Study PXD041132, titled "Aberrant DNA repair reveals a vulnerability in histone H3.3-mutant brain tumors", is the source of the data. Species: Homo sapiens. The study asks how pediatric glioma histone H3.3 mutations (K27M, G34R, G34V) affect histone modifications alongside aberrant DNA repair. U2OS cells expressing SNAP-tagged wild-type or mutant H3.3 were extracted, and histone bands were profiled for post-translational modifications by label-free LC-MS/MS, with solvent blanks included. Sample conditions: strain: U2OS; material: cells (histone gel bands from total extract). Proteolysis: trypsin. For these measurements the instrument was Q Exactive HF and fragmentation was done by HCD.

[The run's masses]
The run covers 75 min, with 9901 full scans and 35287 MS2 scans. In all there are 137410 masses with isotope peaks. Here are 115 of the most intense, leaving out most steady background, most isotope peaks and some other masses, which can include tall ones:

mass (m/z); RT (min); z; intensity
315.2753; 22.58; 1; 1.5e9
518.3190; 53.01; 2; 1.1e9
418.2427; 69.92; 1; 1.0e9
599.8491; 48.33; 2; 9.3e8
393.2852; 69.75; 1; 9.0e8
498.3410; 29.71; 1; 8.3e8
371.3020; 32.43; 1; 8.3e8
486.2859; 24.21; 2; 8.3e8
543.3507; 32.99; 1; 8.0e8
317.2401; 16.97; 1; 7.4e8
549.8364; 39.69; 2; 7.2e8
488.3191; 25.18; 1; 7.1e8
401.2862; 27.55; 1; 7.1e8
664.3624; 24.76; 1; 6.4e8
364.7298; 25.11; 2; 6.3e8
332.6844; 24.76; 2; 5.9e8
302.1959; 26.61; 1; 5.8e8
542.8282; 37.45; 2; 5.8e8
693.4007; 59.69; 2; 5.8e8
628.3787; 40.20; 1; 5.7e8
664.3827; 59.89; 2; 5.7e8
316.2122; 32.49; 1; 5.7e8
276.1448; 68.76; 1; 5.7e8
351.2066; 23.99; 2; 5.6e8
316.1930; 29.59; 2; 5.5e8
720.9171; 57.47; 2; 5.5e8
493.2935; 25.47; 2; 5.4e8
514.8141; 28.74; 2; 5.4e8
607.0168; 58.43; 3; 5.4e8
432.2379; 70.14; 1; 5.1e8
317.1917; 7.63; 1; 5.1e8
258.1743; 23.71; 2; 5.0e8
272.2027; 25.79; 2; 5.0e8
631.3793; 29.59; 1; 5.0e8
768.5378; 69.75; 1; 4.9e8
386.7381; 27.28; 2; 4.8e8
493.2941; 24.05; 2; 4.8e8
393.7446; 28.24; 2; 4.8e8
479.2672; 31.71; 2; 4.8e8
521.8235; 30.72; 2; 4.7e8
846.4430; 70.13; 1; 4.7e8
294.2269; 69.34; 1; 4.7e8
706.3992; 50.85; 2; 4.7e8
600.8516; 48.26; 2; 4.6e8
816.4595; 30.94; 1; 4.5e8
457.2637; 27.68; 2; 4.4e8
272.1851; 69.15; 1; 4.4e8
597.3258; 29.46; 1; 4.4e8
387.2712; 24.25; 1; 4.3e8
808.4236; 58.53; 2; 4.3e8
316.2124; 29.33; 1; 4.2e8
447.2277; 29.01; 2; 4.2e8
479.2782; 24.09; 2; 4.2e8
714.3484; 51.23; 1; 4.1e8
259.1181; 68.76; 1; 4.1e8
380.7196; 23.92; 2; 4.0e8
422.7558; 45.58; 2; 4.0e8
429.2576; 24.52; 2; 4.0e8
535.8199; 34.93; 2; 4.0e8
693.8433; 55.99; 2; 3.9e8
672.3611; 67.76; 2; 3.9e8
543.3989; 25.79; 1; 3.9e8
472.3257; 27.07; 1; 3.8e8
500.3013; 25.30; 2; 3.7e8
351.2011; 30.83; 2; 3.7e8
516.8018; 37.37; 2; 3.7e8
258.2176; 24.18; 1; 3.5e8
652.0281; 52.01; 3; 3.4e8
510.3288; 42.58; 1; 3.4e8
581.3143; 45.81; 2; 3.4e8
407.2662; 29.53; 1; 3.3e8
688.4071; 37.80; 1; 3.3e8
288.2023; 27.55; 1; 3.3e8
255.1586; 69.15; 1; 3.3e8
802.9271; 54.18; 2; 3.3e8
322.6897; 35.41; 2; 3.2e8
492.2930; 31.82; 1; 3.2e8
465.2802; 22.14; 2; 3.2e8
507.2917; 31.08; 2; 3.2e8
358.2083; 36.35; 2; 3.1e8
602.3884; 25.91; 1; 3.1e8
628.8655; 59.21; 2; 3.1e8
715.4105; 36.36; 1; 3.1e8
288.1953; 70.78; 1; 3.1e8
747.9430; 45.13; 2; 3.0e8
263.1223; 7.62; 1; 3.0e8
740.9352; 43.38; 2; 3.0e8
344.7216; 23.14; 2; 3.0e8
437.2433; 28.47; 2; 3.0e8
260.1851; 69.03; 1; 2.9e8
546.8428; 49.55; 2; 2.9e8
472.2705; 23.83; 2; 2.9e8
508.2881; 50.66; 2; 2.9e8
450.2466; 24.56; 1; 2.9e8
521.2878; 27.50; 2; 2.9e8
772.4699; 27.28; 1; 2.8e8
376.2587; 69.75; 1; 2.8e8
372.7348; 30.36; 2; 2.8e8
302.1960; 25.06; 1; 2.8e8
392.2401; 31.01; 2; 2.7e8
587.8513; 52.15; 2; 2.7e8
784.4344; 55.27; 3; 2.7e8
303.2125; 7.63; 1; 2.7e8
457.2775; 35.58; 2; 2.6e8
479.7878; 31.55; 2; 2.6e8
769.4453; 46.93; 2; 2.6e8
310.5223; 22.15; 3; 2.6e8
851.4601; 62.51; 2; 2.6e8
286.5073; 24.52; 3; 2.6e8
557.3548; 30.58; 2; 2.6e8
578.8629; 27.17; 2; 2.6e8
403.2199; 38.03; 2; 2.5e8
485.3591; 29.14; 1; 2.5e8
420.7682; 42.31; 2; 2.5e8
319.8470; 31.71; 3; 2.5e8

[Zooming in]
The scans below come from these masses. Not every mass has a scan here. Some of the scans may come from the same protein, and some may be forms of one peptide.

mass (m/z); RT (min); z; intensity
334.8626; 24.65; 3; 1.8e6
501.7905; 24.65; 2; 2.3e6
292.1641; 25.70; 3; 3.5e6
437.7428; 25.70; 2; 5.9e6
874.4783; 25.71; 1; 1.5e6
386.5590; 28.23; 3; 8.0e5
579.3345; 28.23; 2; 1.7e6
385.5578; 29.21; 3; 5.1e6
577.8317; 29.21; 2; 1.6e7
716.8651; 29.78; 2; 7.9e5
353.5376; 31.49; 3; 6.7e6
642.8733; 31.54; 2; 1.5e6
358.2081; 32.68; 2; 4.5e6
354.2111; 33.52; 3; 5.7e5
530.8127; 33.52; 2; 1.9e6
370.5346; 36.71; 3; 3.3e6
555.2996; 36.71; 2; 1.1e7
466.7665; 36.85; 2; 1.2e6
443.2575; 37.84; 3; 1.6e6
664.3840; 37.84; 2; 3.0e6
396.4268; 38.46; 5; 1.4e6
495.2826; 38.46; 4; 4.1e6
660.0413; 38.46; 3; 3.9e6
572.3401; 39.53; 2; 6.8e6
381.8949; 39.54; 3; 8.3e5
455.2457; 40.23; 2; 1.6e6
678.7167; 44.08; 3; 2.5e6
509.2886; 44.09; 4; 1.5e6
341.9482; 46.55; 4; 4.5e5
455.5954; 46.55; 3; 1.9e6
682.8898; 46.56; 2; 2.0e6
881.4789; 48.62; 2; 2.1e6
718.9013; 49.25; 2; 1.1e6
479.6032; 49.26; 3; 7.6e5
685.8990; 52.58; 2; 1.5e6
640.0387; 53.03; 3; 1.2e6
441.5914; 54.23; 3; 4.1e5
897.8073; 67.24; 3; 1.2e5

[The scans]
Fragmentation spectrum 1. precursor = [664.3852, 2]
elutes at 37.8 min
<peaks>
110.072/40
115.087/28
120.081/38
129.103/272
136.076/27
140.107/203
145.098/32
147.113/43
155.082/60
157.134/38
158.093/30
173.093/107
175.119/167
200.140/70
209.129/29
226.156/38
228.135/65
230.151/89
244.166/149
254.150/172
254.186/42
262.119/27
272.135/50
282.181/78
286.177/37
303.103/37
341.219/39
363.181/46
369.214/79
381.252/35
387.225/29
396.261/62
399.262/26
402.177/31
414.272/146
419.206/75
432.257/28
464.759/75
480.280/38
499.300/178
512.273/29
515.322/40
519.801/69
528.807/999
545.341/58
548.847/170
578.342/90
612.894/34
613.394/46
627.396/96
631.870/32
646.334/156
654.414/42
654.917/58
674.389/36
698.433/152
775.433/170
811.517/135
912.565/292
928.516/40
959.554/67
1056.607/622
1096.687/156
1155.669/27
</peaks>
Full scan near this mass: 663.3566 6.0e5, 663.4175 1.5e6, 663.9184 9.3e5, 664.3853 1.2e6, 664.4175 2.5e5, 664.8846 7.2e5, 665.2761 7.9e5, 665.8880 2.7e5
Best hit: ATVPK(+56.03)TEIREK
Conf.: 0.90
Annotation:
ion	m/z
y1+	147.113
y3+	432.257
y4+	545.341
y5+	674.389
y6+	775.433
y7+	959.554
y7++	480.280
y8+	1056.607
y8++	528.807
y9+	1155.669
y9++	578.342
b2+	173.093
b4+	369.214
y1-H2O+	129.103
y8-H2O++	519.801
b2-H2O+	155.082
b3-H2O+	254.150
a2+	145.098
a3+	244.166
a4+	341.219
PK(+56.03)-CO internal	254.186
PK(+56.03) internal	282.181
K(+56.03)T internal	286.177
VPK(+56.03) internal	381.252
PK(+56.03)TE internal	512.273

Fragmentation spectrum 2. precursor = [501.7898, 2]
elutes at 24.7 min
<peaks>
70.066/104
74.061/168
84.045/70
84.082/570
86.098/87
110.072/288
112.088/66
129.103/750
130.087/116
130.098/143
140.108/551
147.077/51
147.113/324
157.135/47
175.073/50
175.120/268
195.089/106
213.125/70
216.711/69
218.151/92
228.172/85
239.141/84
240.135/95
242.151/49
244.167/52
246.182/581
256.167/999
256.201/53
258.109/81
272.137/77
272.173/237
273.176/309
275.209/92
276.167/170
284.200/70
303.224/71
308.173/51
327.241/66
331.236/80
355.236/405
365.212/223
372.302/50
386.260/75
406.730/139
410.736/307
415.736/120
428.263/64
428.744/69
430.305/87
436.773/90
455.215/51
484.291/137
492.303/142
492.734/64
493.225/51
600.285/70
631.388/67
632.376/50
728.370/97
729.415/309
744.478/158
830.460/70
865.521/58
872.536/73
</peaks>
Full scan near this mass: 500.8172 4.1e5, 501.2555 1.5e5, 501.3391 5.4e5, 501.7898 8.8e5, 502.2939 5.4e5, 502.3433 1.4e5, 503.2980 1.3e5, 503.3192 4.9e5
Best hit: HGLYEKKK
Conf.: 0.90
Annotation:
ion	m/z
y1+	147.113
y2+	275.209
y7+	865.521
b2+	195.089
b3+	308.173
b5+	600.285
b6+	728.370
b7++	428.744
y1-H2O+	129.103
y1-NH3+	130.087
immonium E-H2O	84.045
immonium K-NH3	84.082
immonium L/I	86.098
immonium H	110.072

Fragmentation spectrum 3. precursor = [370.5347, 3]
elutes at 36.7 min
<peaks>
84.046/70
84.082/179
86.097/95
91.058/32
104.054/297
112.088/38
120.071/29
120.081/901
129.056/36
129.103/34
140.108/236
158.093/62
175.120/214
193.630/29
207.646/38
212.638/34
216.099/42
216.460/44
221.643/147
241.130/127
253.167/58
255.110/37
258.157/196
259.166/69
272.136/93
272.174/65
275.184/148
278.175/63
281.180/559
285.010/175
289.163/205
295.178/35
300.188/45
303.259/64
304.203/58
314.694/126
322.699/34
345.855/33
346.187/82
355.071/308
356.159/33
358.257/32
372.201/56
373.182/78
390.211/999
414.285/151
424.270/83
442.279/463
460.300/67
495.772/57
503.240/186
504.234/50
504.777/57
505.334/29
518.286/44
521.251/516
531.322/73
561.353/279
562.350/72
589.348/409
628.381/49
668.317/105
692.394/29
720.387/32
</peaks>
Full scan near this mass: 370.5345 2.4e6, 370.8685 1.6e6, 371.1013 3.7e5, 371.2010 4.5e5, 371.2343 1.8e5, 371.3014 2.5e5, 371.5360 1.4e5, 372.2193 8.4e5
Best hit: TRK(+56.03)FMTNR
Conf.: 0.90
Annotation:
ion	m/z
y1+	175.120
y2+	289.163
y3+	390.211
y4+	521.251
y5+	668.317
y7++	504.777
b2+	258.157
b3+	442.279
b3++	221.643
b4+	589.348
b4++	295.178
b5+	720.387
y1-NH3+	158.093
y2-NH3+	272.136
y3-H2O+	372.201
y3-NH3+	373.182
y4-H2O+	503.240
y7-H2O++	495.772
b2-NH3+	241.130
b3-H2O+	424.270
b3-H2O++	212.638
a3+	414.285
a4+	561.353
a5+	692.394
TN internal	216.099
immonium M	104.054
immonium R-NH3	112.088
immonium F	120.081

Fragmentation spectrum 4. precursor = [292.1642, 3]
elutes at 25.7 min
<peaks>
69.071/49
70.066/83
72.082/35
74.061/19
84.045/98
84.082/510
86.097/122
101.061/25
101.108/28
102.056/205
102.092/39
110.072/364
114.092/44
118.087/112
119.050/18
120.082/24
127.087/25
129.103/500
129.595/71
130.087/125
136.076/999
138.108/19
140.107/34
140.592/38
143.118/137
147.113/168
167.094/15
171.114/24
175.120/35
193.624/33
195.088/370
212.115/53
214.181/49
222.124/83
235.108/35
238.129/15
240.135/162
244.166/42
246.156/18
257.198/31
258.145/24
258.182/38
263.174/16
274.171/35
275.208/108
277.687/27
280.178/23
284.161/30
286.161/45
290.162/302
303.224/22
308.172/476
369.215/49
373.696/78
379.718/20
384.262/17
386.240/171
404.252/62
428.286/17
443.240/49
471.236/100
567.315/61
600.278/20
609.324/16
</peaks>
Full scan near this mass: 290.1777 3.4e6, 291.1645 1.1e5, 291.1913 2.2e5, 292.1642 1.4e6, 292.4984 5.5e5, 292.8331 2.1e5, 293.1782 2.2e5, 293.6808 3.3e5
Against scan 2, the neutral mass is about 128.09 Da lighter. Recurring here: that scan's b2+, b3+, b5+, y1+ and y2+.
Best hit: HGLYEKK
Conf.: 0.99
Annotation:
ion	m/z
y1+	147.113
y1++	74.061
y2+	275.208
y2++	138.108
y3+	404.252
y4+	567.315
y4++	284.161
y6++	369.215
b2+	195.088
b3+	308.172
b4+	471.236
b5+	600.278
y1-H2O+	129.103
y1-NH3+	130.087
y2-H2O+	257.198
y2-NH3+	258.182
y2-NH3++	129.595
y3-H2O+	386.240
y3-H2O++	193.624
b3-H2O+	290.162
a2+	167.094
a3+	280.178
a4+	443.240
p-H2O+++	286.161
GL-CO internal	143.118
GL internal	171.114
EK-H2O internal	240.135
EK internal	258.145
immonium E-H2O	84.045
immonium K-NH3	84.082
immonium L/I	86.097
immonium K	101.108
immonium E	102.056
immonium H	110.072
immonium Y	136.076

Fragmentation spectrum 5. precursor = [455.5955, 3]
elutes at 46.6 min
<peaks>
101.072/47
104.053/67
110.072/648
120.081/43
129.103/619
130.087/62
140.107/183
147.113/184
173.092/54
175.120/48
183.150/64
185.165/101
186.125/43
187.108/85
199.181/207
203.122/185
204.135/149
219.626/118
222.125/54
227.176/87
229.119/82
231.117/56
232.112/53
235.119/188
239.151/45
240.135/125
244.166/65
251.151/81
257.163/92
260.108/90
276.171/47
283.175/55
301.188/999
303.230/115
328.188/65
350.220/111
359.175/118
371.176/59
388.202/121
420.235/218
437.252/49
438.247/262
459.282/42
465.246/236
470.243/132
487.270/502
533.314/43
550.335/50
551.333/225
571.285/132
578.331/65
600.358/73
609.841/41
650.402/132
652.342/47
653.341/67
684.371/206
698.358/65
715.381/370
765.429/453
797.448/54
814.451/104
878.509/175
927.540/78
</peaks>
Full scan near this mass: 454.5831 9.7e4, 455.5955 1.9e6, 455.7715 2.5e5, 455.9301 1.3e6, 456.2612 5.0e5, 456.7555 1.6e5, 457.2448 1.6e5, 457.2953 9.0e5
Best hit: KQMVIDVLHPGK
Conf.: 0.99
Annotation:
ion	m/z
y1+	147.113
y2+	204.135
y3+	301.188
y4+	438.247
y4++	219.626
y5+	551.333
y5++	276.171
y6+	650.402
y7+	765.429
y8+	878.509
b2+	257.163
b3+	388.202
b4+	487.270
b5+	600.358
b6+	715.381
b7+	814.451
b8+	927.540
b11++	609.841
y1-H2O+	129.103
y1-NH3+	130.087
y2-H2O+	186.125
y2-NH3+	187.108
y4-H2O+	420.235
b2-H2O+	239.151
b2-NH3+	240.135
b3-NH3+	371.176
b4-NH3+	470.243
b6-NH3+	698.358
MV-CO internal	203.122
ID internal	229.119
MV internal	231.117
QM-CO internal	232.112
HP internal	235.119
LH internal	251.151
QM internal	260.108
VID internal	328.188
VLH internal	350.220
QMV internal	359.175
DVLH internal	465.246
immonium Q	101.072
immonium M	104.053
immonium H	110.072

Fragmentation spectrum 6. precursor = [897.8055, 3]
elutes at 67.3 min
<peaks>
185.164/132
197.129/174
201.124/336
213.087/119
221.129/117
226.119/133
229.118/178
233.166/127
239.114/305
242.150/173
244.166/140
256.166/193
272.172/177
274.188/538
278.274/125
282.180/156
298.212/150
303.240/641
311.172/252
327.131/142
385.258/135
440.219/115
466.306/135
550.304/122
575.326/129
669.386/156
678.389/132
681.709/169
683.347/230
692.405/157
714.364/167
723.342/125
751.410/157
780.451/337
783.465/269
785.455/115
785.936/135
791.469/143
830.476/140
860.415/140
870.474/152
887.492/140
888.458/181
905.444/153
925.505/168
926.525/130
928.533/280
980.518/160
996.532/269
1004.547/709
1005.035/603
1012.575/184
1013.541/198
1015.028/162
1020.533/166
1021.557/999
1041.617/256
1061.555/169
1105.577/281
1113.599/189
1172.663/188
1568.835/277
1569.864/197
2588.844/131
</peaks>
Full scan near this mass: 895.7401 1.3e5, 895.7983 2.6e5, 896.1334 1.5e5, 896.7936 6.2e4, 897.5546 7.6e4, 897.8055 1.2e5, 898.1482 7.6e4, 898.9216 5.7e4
Best hit: HTVTMIPGDGIGPELMLHVK(+56.03)SVFR isolated at M+1
Conf.: 0.40
Annotation:
ion	m/z
y5+	692.405
y6+	791.469
y7+	928.533
y8+	1041.617
y9+	1172.663
y13+	1568.835
y18++	1004.547
b2+	239.114
b6+	683.347

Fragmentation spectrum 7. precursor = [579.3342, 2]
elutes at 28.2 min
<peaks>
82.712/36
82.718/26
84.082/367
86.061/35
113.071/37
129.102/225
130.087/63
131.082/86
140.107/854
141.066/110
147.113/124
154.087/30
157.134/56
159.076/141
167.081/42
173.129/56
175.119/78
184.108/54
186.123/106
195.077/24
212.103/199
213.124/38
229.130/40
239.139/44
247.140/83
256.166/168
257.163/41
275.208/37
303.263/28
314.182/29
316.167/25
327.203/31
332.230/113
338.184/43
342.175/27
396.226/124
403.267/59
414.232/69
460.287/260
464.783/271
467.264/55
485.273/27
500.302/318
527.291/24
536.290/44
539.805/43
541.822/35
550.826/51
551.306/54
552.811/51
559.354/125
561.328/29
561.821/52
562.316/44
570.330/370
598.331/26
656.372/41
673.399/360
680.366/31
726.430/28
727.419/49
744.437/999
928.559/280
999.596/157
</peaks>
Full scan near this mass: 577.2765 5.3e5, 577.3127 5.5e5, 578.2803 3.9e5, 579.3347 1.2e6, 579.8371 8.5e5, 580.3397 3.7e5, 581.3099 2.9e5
Best hit: GTAK(+56.03)ANVGAGKK
Conf.: 0.90
Annotation:
ion	m/z
y1+	147.113
y2+	275.208
y3+	332.230
y4+	403.267
y5+	460.287
y6+	559.354
y7+	673.399
y8+	744.437
y9+	928.559
y9++	464.783
y10+	999.596
y10++	500.302
y11++	550.826
b2+	159.076
b4+	414.232
b5+	485.273
y1-H2O+	129.102
y1-NH3+	130.087
y7-NH3+	656.372
y11-H2O++	541.822
b2-H2O+	141.066
b3-H2O+	212.103
b4-H2O+	396.226
b5-H2O+	467.264
b7-H2O+	680.366
a2+	131.082
p-H2O++	570.330
GK internal	186.123
AK(+56.03) internal	256.166
AGK internal	257.163
GAGK internal	314.182
AK(+56.03)A internal	327.203
ANVG internal	342.175
immonium K-NH3	84.082

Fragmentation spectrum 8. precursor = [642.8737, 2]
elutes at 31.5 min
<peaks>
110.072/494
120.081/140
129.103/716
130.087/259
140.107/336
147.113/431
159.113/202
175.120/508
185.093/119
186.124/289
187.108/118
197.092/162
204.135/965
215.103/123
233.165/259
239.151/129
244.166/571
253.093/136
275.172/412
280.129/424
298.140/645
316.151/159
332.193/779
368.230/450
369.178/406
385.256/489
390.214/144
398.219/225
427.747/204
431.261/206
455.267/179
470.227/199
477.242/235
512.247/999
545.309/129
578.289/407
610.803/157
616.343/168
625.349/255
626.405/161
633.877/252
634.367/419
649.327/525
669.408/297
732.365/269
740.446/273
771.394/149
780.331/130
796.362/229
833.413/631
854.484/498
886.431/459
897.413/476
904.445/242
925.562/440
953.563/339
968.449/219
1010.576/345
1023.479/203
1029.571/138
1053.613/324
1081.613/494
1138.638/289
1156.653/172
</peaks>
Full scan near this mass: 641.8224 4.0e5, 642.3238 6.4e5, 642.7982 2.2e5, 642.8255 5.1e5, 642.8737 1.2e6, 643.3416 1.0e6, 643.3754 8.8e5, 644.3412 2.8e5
Best hit: VRGTAK(+56.03)ANVGAGK
Conf.: 0.90
Annotation:
ion	m/z
y1+	147.113
y2+	204.135
y3+	275.172
y4+	332.193
y5+	431.261
y6+	545.309
y7+	616.343
y11+	1029.571
b6+	669.408
b7+	740.446
b8+	854.484
b8++	427.747
b9+	953.563
b10+	1010.576
b11+	1081.613
b12+	1138.638
y1-H2O+	129.103
y1-NH3+	130.087
y2-H2O+	186.124
y2-NH3+	187.108
b2-NH3+	239.151
a9+	925.562
a11+	1053.613
p-NH3++	634.367

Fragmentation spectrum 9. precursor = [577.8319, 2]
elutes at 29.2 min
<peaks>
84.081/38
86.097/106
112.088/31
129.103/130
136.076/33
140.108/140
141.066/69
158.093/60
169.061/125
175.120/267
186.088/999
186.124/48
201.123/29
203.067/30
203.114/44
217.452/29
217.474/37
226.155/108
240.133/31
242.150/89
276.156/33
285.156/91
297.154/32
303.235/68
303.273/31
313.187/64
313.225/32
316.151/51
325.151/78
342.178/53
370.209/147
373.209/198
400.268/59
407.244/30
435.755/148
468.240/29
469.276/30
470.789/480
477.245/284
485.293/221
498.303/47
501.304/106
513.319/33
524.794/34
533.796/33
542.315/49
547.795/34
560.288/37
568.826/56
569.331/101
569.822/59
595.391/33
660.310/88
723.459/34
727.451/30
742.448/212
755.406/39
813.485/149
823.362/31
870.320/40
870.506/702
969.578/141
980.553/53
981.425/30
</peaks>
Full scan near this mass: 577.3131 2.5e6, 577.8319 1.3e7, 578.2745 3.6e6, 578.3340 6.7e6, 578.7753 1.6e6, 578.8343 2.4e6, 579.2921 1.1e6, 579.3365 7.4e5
Best hit: ANVGAGK(+56.03)KPKE
Conf.: 0.90
Annotation:
ion	m/z
y2+	276.156
y3+	373.209
y4+	501.304
y6+	742.448
y7+	813.485
y7++	407.244
y8+	870.506
y8++	435.755
y9+	969.578
y9++	485.293
y10++	542.315
b2+	186.088
b3+	285.156
b4+	342.178
y10-NH3++	533.796
b2-NH3+	169.061
b4-NH3+	325.151
a2+	158.093
p-H2O++	568.826
KP internal	226.155
GK(+56.03) internal	242.150
AGK(+56.03) internal	313.187
K(+56.03)K internal	313.225
GAGK(+56.03) internal	370.209
immonium K-NH3	84.081

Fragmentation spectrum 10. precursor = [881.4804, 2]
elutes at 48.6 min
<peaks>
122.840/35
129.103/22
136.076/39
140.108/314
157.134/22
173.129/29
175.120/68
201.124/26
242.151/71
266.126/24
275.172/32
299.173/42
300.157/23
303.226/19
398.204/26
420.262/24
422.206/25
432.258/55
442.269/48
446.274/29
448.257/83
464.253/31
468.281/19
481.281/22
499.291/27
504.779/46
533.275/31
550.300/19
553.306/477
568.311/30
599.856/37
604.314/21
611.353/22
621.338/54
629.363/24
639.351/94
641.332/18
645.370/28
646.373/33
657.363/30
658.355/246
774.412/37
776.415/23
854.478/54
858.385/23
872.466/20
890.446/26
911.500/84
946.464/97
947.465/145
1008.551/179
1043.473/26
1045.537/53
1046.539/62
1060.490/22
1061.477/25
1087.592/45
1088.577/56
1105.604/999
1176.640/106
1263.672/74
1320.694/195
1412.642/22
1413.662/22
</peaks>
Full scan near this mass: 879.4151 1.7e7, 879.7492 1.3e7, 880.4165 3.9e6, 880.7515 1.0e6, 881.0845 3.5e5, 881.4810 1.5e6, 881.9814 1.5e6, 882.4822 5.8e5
Best hit: SLGK(+56.03)GSAPPGPVPEGSIR
Conf.: 0.90
Annotation:
ion	m/z
y1+	175.120
y4+	432.258
y6+	658.355
y8+	854.478
y9+	911.500
y10+	1008.551
y10++	504.779
y11+	1105.604
y11++	553.306
y12+	1176.640
y13+	1263.672
y14+	1320.694
b2+	201.124
b4+	442.269
b5+	499.291
b7+	657.363
y6-NH3+	641.332
y11-NH3+	1088.577
b5-H2O+	481.281
b6-H2O+	568.311
b7-H2O+	639.351
b12-NH3+	1087.592
a2+	173.129
a7+	629.363
GK(+56.03) internal	242.151
GK(+56.03)G internal	299.173
PPGPV internal	448.257

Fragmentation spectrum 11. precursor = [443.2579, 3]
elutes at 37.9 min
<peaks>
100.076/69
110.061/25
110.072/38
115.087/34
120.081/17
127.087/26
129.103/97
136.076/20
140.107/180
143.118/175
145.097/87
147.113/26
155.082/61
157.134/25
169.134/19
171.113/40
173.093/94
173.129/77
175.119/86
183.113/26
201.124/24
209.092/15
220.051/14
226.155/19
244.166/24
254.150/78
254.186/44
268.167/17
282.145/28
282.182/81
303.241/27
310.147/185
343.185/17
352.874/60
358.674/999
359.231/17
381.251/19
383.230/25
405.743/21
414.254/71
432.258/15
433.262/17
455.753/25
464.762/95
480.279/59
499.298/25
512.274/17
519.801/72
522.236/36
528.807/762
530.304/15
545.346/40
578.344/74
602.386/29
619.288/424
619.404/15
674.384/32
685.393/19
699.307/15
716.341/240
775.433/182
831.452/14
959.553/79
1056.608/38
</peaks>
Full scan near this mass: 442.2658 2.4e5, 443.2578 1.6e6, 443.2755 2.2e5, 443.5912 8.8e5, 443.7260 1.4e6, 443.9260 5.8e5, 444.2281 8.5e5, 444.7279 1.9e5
The same neutral mass as scan 1, at another charge and at about the same time. Shared peaks include that scan's y4+, y5+, y6+, y7+, y7++, y8+, y8++ and y9++.
Best hit: ATVPK(+56.03)TEIREK
Conf.: 0.90
Annotation:
ion	m/z
y1+	147.113
y3+	432.258
y4+	545.346
y5+	674.384
y6+	775.433
y7+	959.553
y7++	480.279
y8+	1056.608
y8++	528.807
y8+++	352.874
y9++	578.344
b2+	173.093
y1-H2O+	129.103
y8-H2O++	519.801
b2-H2O+	155.082
b3-H2O+	254.150
b5-H2O++	268.167
a2+	145.097
a3+	244.166
VPK(+56.03) internal	381.251
PK(+56.03)T internal	383.230
PK(+56.03)TE internal	512.274

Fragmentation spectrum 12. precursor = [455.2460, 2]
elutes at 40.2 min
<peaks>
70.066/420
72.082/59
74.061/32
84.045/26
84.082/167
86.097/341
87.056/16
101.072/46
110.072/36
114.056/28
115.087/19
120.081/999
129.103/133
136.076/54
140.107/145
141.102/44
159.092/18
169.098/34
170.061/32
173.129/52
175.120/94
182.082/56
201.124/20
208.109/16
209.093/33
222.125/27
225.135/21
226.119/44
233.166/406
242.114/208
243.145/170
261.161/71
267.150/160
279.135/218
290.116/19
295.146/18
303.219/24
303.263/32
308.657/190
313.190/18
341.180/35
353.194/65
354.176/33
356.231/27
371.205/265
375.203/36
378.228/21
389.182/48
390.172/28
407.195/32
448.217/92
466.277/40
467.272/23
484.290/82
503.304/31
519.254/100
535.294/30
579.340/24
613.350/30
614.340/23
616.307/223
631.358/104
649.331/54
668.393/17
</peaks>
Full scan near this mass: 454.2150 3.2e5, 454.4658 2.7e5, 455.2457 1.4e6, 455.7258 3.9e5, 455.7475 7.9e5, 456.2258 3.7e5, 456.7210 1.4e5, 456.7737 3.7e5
Best hit: FLNKQPY
Conf.: 0.99
Annotation:
ion	m/z
y1+	182.082
y2+	279.135
y3+	407.195
y4+	535.294
y5+	649.331
b2+	261.161
b3+	375.203
b4+	503.304
b5+	631.358
y3-H2O+	389.182
y3-NH3+	390.172
b4-H2O++	243.145
b5-H2O+	613.350
b5-NH3+	614.340
a2+	233.166
QP internal	226.119
LNK internal	356.231
NKQ internal	371.205
LNKQ internal	484.290
immonium P	70.066
immonium Q-NH3	84.045
immonium K-NH3	84.082
immonium L/I	86.097
immonium N	87.056
immonium Q	101.072
immonium F	120.081
immonium Y	136.076

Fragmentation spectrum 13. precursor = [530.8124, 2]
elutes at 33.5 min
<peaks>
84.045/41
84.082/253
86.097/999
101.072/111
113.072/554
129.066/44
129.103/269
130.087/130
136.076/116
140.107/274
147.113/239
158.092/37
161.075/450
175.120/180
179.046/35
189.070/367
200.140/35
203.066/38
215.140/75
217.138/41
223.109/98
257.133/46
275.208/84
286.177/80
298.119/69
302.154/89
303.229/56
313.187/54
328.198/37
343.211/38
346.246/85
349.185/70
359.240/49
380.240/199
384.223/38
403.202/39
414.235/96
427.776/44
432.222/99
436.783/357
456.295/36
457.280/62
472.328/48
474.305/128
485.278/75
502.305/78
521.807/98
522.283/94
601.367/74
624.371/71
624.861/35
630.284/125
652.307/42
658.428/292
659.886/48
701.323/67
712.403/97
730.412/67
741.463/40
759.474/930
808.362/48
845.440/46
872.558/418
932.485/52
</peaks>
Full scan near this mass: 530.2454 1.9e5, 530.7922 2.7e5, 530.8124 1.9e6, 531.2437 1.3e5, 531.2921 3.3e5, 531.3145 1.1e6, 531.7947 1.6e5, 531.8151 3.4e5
Best hit: GMITK(+56.03)QAKK
Conf.: 0.90
Annotation:
ion	m/z
y1+	147.113
y2+	275.208
y3+	346.246
y4+	474.305
y5+	658.428
y6+	759.474
y6++	380.240
y7+	872.558
y7++	436.783
y8++	502.305
b2+	189.070
b3+	302.154
b4+	403.202
y1-H2O+	129.103
y1-NH3+	130.087
y4-H2O+	456.295
y4-NH3+	457.280
y6-H2O+	741.463
y7-H2O++	427.776
a2+	161.075
p-H2O++	521.807
AK internal	200.140
IT internal	215.140
TK(+56.03) internal	286.177
K(+56.03)Q internal	313.187
QAK internal	328.198
K(+56.03)QA internal	384.223
TK(+56.03)Q internal	414.235
immonium Q-NH3	84.045
immonium K-NH3	84.082
immonium L/I	86.097
immonium Q	101.072

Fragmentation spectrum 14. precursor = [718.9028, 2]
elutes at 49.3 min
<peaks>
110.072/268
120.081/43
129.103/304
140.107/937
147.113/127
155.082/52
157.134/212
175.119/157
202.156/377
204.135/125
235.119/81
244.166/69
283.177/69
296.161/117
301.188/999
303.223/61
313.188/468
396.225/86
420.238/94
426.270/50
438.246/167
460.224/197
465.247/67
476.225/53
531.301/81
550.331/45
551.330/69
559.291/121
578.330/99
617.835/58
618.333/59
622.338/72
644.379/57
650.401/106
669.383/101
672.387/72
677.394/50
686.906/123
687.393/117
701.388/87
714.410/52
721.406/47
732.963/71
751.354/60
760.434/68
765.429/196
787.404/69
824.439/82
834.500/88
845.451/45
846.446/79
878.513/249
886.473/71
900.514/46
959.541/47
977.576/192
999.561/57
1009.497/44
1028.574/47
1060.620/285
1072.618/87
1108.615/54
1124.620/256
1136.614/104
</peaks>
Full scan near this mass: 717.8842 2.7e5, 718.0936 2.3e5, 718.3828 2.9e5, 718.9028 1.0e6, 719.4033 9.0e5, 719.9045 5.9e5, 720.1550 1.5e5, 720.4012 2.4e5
Against scan 5, this peptide measures about 72.03 Da heavier. Shared peaks include that scan's y1+, y2+, y3+, y4+, y5+, y6+, y7+ and y8+. Shifted by that mass: scan 5's b3+ to 460.224, b4+ to 559.291, b5+ to 672.387, b6+ to 787.404, b7+ to 886.473.
Best hit: K(+56.03)QM(+15.99)VIDVLHPGK
Conf.: 0.85
Annotation:
ion	m/z
y1+	147.113
y2+	204.135
y3+	301.188
y4+	438.246
y5+	551.330
y6+	650.401
y7+	765.429
y8+	878.513
y9+	977.576
y10+	1124.620
b2+	313.188
b3+	460.224
b4+	559.291
b5+	672.387
b6+	787.404
b7+	886.473
b8+	999.561
b9+	1136.614
y1-H2O+	129.103
y3-H2O+	283.177
y4-H2O+	420.238
y10-CH4SO+	1060.620
y11-H2O++	617.835
y11-NH3++	618.333
b2-NH3+	296.161
b3-CH4SO+	396.225
b9-CH4SO+	1072.618
a1+	157.134
a4+	531.301
a5+	644.379
a9+	1108.615
p-CH4SO++	686.906
PG internal	155.082
HP internal	235.119
DVLH internal	465.247
immonium H	110.072

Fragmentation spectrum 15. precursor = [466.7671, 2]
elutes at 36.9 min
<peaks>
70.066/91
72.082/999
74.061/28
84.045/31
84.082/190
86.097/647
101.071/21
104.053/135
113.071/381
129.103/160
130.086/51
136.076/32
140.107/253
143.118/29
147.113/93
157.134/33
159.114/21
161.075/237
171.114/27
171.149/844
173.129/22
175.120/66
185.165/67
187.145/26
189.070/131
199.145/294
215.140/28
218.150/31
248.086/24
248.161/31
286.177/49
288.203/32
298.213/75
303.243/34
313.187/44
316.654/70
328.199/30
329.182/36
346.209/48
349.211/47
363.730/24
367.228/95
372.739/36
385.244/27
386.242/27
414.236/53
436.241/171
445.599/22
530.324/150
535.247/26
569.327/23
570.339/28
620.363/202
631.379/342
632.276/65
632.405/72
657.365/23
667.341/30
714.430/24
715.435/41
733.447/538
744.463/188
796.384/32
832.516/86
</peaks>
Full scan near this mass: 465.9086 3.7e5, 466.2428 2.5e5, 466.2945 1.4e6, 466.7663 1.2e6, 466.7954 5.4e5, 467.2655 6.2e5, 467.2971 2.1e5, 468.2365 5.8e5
Compared with scan 13, this peptide measures about 128.09 Da lighter. The peaks in common include scan 13's b2+ and y1+. Moved by the same mass, divided by the ion's charge: scan 13's y3+ to 218.150 (y2+ here), y4+ to 346.209 (y3+ here), y6+ to 631.379 (y5+ here), y7+ to 744.463 (y6+ here), y7++ to 372.739 (y6++ here).
Best hit: GMITK(+56.03)QAK
Conf.: 0.90
Annotation:
ion	m/z
y1+	147.113
y2+	218.150
y3+	346.209
y5+	631.379
y6+	744.463
y6++	372.739
b2+	189.070
y1-H2O+	129.103
y1-NH3+	130.086
y3-H2O+	328.199
y3-NH3+	329.182
y6-H2O++	363.730
a2+	161.075
TK(+56.03)Q internal	414.236
immonium T	74.061
immonium Q-NH3	84.045
immonium K-NH3	84.082
immonium L/I	86.097
immonium Q	101.071
immonium M	104.053

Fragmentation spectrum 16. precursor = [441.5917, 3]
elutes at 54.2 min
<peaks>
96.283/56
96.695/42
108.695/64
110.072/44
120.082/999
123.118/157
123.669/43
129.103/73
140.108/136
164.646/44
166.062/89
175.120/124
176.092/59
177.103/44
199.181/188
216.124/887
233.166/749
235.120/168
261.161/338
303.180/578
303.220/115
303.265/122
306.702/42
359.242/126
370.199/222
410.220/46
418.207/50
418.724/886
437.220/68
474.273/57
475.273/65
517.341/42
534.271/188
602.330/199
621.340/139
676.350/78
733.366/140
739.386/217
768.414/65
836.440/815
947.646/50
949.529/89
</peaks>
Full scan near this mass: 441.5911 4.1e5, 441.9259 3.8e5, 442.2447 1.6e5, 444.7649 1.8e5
Best hit: LFLLPHK(+56.03)DQR
Conf.: 0.90
Annotation:
ion	m/z
y1+	175.120
y2+	303.180
y3+	418.207
y4+	602.330
y5+	739.386
y5++	370.199
y6+	836.440
y6++	418.724
y7+	949.529
b2+	261.161
a2+	233.166
PH internal	235.120
HK(+56.03)D internal	437.220
PHK(+56.03)D internal	534.271
immonium H	110.072
immonium F	120.082

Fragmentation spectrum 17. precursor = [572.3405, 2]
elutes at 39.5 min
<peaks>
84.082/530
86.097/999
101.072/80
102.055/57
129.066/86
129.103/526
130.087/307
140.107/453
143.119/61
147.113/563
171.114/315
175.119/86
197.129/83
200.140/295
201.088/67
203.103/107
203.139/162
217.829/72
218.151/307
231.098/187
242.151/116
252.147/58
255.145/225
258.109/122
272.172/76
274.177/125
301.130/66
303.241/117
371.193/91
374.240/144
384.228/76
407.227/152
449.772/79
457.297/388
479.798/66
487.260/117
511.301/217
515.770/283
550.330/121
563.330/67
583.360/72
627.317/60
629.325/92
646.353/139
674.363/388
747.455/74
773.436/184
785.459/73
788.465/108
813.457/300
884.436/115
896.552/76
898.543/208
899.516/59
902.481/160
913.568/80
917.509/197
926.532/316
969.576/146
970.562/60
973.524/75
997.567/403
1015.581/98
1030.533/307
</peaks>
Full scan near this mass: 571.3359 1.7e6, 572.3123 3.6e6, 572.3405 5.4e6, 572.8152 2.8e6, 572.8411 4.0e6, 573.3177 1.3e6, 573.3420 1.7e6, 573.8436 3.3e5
Best hit: TEIREK(+56.03)LAK
Conf.: 0.90
Annotation:
ion	m/z
y1+	147.113
y2+	218.151
y7++	457.297
b2+	231.098
b5+	629.325
b6+	813.457
b6++	407.227
b7+	926.532
b8+	997.567
y1-H2O+	129.103
y1-NH3+	130.087
y2-H2O+	200.140
y7-NH3+	896.552
a2+	203.103
a8+	969.576
p-H2O++	563.330
IREK(+56.03) internal	583.360
immonium K-NH3	84.082
immonium L/I	86.097
immonium E	102.055

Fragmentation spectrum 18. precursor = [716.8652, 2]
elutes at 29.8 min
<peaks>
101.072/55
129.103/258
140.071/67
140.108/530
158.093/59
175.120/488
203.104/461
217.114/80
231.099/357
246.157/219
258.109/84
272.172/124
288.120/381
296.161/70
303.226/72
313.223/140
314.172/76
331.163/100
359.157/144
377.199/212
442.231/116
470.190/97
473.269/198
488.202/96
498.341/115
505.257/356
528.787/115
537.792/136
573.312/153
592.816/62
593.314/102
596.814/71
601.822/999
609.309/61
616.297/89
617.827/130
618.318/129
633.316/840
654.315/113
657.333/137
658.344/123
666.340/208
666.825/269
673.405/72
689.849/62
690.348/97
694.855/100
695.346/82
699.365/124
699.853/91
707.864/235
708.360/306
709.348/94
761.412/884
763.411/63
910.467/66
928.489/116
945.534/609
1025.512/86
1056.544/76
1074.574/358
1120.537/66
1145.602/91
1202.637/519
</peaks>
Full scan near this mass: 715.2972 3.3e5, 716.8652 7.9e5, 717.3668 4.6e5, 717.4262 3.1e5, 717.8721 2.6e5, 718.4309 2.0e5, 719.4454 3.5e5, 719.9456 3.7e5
Best hit: TEGAEK(+56.03)KQQMAR
Conf.: 0.90
Annotation:
ion	m/z
y1+	175.120
y2+	246.157
y3+	377.199
y4+	505.257
y5+	633.316
y6+	761.412
y7+	945.534
y7++	473.269
y8+	1074.574
y8++	537.792
y9++	573.312
y10+	1202.637
y10++	601.822
y11++	666.340
b2+	231.099
b3+	288.120
b4+	359.157
b5+	488.202
b9+	1056.544
y1-NH3+	158.093
y8-H2O++	528.787
y10-H2O++	592.816
y10-NH3++	593.314
y11-H2O++	657.333
b5-H2O+	470.190
b6-H2O+	654.315
b8-H2O+	910.467
a2+	203.104
a4+	331.163
p-H2O++	707.864
p-NH3++	708.360
EGA internal	258.109
EK(+56.03)-H2O internal	296.161
K(+56.03)K internal	313.223
EK(+56.03) internal	314.172
GAEK(+56.03) internal	442.231
immonium Q	101.072

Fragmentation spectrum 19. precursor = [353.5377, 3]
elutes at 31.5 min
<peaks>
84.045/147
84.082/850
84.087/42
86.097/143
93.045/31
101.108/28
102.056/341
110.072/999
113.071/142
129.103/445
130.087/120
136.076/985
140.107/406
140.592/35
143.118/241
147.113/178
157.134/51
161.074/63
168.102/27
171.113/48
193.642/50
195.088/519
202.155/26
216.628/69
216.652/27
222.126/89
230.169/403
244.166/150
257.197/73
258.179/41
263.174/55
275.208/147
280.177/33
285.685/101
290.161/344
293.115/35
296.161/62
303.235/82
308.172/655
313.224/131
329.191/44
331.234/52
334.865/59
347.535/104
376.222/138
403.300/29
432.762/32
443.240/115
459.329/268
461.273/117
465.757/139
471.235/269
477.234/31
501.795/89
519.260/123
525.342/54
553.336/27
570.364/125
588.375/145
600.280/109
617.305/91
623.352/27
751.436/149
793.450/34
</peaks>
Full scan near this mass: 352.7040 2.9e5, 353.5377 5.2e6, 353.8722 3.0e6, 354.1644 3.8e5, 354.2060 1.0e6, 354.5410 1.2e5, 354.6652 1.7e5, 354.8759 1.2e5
Relative to scan 2, the neutral mass is about 56.03 Da heavier. The peaks in common include scan 2's b2+, b3+, b5+, y1+ and y2+.
Best hit: HGLYEK(+56.03)KK
Conf.: 0.65
Lower-ranked matches: HGLYEKK(+56.03)K (0.20)
Annotation (first sequence):
ion	m/z
y1+	147.113
y2+	275.208
y3+	459.329
y3++	230.169
y4+	588.375
y5+	751.436
y5++	376.222
y6++	432.762
y7++	461.273
b2+	195.088
b3+	308.172
b4+	471.235
b5+	600.280
y1-H2O+	129.103
y1-NH3+	130.087
y2-H2O+	257.197
y2-NH3+	258.179
y4-H2O+	570.364
y4-H2O++	285.685
b3-H2O+	290.161
a3+	280.177
a4+	443.240
p-H2O+++	347.535
GL-CO internal	143.118
GL internal	171.113
YE internal	293.115
K(+56.03)K internal	313.224
YEK(+56.03) internal	477.234
immonium E-H2O	84.045
immonium K-NH3	84.082
immonium L/I	86.097
immonium K	101.108
immonium E	102.056
immonium H	110.072
immonium Y	136.076

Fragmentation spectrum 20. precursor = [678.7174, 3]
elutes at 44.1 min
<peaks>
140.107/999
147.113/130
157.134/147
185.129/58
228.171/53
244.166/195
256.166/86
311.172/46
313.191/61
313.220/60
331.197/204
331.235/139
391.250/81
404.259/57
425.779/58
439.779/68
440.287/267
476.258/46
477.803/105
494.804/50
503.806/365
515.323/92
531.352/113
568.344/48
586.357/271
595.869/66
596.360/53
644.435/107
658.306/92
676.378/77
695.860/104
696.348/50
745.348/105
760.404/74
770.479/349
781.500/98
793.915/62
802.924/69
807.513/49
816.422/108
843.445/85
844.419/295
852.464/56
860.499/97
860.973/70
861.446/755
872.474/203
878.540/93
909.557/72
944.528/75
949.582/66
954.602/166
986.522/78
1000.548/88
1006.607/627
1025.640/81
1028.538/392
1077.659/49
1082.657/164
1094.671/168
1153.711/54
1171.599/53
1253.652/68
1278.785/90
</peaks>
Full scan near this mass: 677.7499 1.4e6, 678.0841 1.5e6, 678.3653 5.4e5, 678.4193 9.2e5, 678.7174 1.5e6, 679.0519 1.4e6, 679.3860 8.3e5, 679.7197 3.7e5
Best hit: AVSREDSVK(+56.03)PGAHLTVK(+56.03)K
Conf.: 0.90
Annotation:
ion	m/z
y1+	147.113
y2+	331.235
y4+	531.352
y5+	644.435
y6+	781.500
y6++	391.250
y8+	909.557
y9+	1006.607
y9++	503.806
y10++	595.869
b7+	745.348
b8+	844.419
b9+	1028.538
b12+	1253.652
b13++	695.860
b15++	802.924
b16++	852.464
b17++	944.528
y9-H2O++	494.804
b15-H2O++	793.915
b16-H2O++	843.445
a8+	816.422
a9+	1000.548

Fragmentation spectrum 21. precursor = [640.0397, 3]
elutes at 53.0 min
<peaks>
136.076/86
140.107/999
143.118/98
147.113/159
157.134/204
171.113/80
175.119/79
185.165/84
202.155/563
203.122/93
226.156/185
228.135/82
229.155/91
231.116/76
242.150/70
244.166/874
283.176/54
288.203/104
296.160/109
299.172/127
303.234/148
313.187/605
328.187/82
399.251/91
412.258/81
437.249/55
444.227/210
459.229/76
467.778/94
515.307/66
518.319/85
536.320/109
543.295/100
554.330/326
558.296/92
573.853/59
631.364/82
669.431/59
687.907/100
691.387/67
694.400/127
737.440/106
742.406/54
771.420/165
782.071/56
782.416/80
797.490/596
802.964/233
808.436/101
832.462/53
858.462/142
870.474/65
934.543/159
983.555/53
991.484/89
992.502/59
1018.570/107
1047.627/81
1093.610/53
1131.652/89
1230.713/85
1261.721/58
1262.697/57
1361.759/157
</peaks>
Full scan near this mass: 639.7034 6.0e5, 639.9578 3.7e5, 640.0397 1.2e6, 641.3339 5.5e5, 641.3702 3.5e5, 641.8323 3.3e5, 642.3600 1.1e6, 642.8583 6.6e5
Best hit: K(+56.03)QMVIDVLHPGKATVPK isolated at M+1
Conf.: 0.75
Annotation:
ion	m/z
y1+	147.113
y2+	244.166
y8+	797.490
y8++	399.251
y9+	934.543
y9++	467.778
y10+	1047.627
y11++	573.853
y12+	1261.721
y12++	631.364
y13++	687.907
y14++	737.440
y15++	802.964
b2+	313.187
b3+	444.227
b4+	543.295
b6+	771.420
b7+	870.474
b8+	983.555
y2-H2O+	226.156
y10-H2O++	515.307
y16-NH3++	858.462
b2-NH3+	296.160
a1+	157.134
MV-CO internal	203.122
MV internal	231.116
PGK internal	283.176
VID internal	328.187
MVID internal	459.229
PGKATV internal	554.330

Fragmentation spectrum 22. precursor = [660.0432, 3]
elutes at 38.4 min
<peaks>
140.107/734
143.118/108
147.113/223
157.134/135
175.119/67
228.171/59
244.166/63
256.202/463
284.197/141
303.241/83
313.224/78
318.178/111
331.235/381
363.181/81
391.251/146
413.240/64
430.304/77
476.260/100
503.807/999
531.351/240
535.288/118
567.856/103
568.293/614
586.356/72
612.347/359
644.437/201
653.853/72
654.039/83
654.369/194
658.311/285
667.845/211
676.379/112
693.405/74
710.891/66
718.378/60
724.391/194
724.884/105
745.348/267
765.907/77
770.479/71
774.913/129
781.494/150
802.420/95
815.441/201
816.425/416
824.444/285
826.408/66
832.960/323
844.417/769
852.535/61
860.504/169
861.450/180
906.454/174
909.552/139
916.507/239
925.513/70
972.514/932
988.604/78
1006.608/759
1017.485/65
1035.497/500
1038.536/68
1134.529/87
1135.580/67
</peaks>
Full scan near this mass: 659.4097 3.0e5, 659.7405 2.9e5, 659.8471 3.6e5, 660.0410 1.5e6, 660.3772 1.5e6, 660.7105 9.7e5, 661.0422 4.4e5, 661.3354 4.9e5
Relative to scan 20, the neutral mass is about 56.02 Da lighter. Shared peaks include scan 20's y2+, y4+, y5+, y6+, y6++, y8+, y9+ and y9++. Moved by the same mass, divided by the ion's charge: scan 20's b9+ to 972.514, b13++ to 667.845, b15++ to 774.913, b16++ to 824.444, b17++ to 916.507.
Best hit: AVSREDSVKPGAHLTVK(+56.03)K
Conf.: 0.90
Annotation:
ion	m/z
y1+	147.113
y2+	331.235
y3+	430.304
y4+	531.351
y5+	644.437
y6+	781.494
y6++	391.251
y7+	852.535
y8+	909.552
y9+	1006.608
y9++	503.807
y10++	567.856
b6+	658.311
b7+	745.348
b8+	844.417
b9+	972.514
b10++	535.288
b13++	667.845
b14++	724.391
b15++	774.913
b16++	824.444
b17++	916.507
y2-H2O+	313.224
y9-H2O+	988.604
b8-H2O+	826.408
b15-H2O++	765.907
b16-H2O++	815.441
a2+	143.118
a8+	816.425
p-H2O+++	654.039
p-NH3+++	654.369
VK internal	228.171
VK(+56.03)-CO internal	256.202
VK(+56.03) internal	284.197
PGAH internal	363.181
PGAHL internal	476.260

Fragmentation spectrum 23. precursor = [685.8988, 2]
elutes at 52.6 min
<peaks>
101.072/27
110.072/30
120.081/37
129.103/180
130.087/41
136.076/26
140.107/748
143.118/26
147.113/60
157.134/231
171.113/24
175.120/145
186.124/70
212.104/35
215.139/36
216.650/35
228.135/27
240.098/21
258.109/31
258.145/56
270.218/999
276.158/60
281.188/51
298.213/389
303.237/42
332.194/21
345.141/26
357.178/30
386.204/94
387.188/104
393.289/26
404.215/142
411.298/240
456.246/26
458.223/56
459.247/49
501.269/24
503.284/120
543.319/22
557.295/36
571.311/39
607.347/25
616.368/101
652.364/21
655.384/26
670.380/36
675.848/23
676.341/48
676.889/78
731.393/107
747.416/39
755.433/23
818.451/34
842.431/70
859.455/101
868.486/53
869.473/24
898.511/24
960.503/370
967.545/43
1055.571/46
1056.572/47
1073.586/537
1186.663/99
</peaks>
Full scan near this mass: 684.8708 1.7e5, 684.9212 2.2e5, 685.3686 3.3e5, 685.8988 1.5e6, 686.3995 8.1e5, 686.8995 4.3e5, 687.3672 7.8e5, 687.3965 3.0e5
Best hit: K(+56.03)LITQDLVQEK
Conf.: 0.85
Lower-ranked matches: K(+56.03)LLTQDLVQEK (0.05)
Annotation (first sequence):
ion	m/z
y1+	147.113
y2+	276.158
y3+	404.215
y4+	503.284
y5+	616.368
y6+	731.393
y7+	859.455
y8+	960.503
y9+	1073.586
y10+	1186.663
b2+	298.213
b3+	411.298
b6+	755.433
y1-H2O+	129.103
y1-NH3+	130.087
y2-H2O+	258.145
y3-H2O+	386.204
y3-NH3+	387.188
y7-NH3+	842.431
y9-H2O+	1055.571
b2-NH3+	281.188
b3-H2O+	393.289
a1+	157.134
a2+	270.218
p-H2O++	676.889
IT internal	215.139
VQ internal	228.135
QE-H2O internal	240.098
QE internal	258.109
TQD internal	345.141
QDL internal	357.178
QDLV internal	456.246
ITQD internal	458.223
immonium Q	101.072
y9-H2O+ 13C	1056.572

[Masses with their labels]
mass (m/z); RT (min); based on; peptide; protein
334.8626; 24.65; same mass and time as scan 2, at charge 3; HGLYEKKK; RPS24
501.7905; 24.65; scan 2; HGLYEKKK; RPS24
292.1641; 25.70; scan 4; HGLYEKK; RPS24
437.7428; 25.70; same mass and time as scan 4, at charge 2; HGLYEKK; RPS24
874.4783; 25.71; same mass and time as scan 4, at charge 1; HGLYEKK; RPS24
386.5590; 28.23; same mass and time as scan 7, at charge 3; GTAK(+56.03)ANVGAGKK; RPS24
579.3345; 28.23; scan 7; GTAK(+56.03)ANVGAGKK; RPS24
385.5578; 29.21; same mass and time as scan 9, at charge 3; ANVGAGK(+56.03)KPKE; RPS24
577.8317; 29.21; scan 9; ANVGAGK(+56.03)KPKE; RPS24
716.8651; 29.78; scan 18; TEGAEK(+56.03)KQQMAR; YWHAZ
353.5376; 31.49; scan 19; HGLYEK(+56.03)KK (site uncertain); RPS24
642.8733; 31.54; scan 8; VRGTAK(+56.03)ANVGAGK; RPS24
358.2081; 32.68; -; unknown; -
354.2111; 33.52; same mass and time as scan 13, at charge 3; GMITK(+56.03)QAKK; PPP1CC
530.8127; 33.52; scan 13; GMITK(+56.03)QAKK; PPP1CC
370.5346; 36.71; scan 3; TRK(+56.03)FMTNR; RPS24
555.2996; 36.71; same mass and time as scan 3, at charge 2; TRK(+56.03)FMTNR; RPS24
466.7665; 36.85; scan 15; GMITK(+56.03)QAK; PPP1CC
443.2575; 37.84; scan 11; ATVPK(+56.03)TEIREK; RPS24
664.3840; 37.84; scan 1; ATVPK(+56.03)TEIREK; RPS24
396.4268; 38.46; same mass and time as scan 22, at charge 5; AVSREDSVKPGAHLTVK(+56.03)K; HNRNPA3
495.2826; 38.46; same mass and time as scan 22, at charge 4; AVSREDSVKPGAHLTVK(+56.03)K; HNRNPA3
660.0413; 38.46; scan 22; AVSREDSVKPGAHLTVK(+56.03)K; HNRNPA3
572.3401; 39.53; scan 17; TEIREK(+56.03)LAK; RPS24
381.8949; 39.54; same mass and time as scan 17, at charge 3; TEIREK(+56.03)LAK; RPS24
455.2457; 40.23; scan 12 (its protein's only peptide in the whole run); FLNKQPY; CTSA (rests on one peptide)
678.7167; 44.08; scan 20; AVSREDSVK(+56.03)PGAHLTVK(+56.03)K; HNRNPA3
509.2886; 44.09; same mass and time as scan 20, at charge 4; AVSREDSVK(+56.03)PGAHLTVK(+56.03)K; HNRNPA3
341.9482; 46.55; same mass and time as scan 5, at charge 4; KQMVIDVLHPGK; RPS24
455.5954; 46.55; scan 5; KQMVIDVLHPGK; RPS24
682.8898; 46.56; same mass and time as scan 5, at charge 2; KQMVIDVLHPGK; RPS24
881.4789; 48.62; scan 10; SLGK(+56.03)GSAPPGPVPEGSIR; GSTO1
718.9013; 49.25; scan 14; K(+56.03)QM(+15.99)VIDVLHPGK; RPS24
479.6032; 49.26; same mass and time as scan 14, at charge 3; K(+56.03)QM(+15.99)VIDVLHPGK; RPS24
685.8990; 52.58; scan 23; K(+56.03)LITQDLVQEK; MAGEA1 (or a close relative)
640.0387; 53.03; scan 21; K(+56.03)QMVIDVLHPGKATVPK isolated at M+1 (uncertain); RPS24, if the peptide is right
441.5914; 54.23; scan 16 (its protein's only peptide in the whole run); LFLLPHK(+56.03)DQR; SSRP1 (rests on one peptide)
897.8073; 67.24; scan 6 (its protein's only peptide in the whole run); HTVTMIPGDGIGPELMLHVK(+56.03)SVFR isolated at M+1 (only a guess); IDH3G, if the peptide is right (rests on one peptide)

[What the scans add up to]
- Scans 1, 2, 3, 4, 5, 7, 8, 9, 11, 14, 17 and 19: 9 peptides of Small ribosomal subunit protein eS24 (RPS24, P62847). These scans cover residues 9-16, 21-46, 94-101 and 117-133 of its 133 residues. Scan 21 may belong here too.
- Scans 13 and 15: 2 peptides of Serine/threonine-protein phosphatase PP1-gamma catalytic subunit (PPP1CC, P36873). These scans cover residues 315-323 of its 323 residues.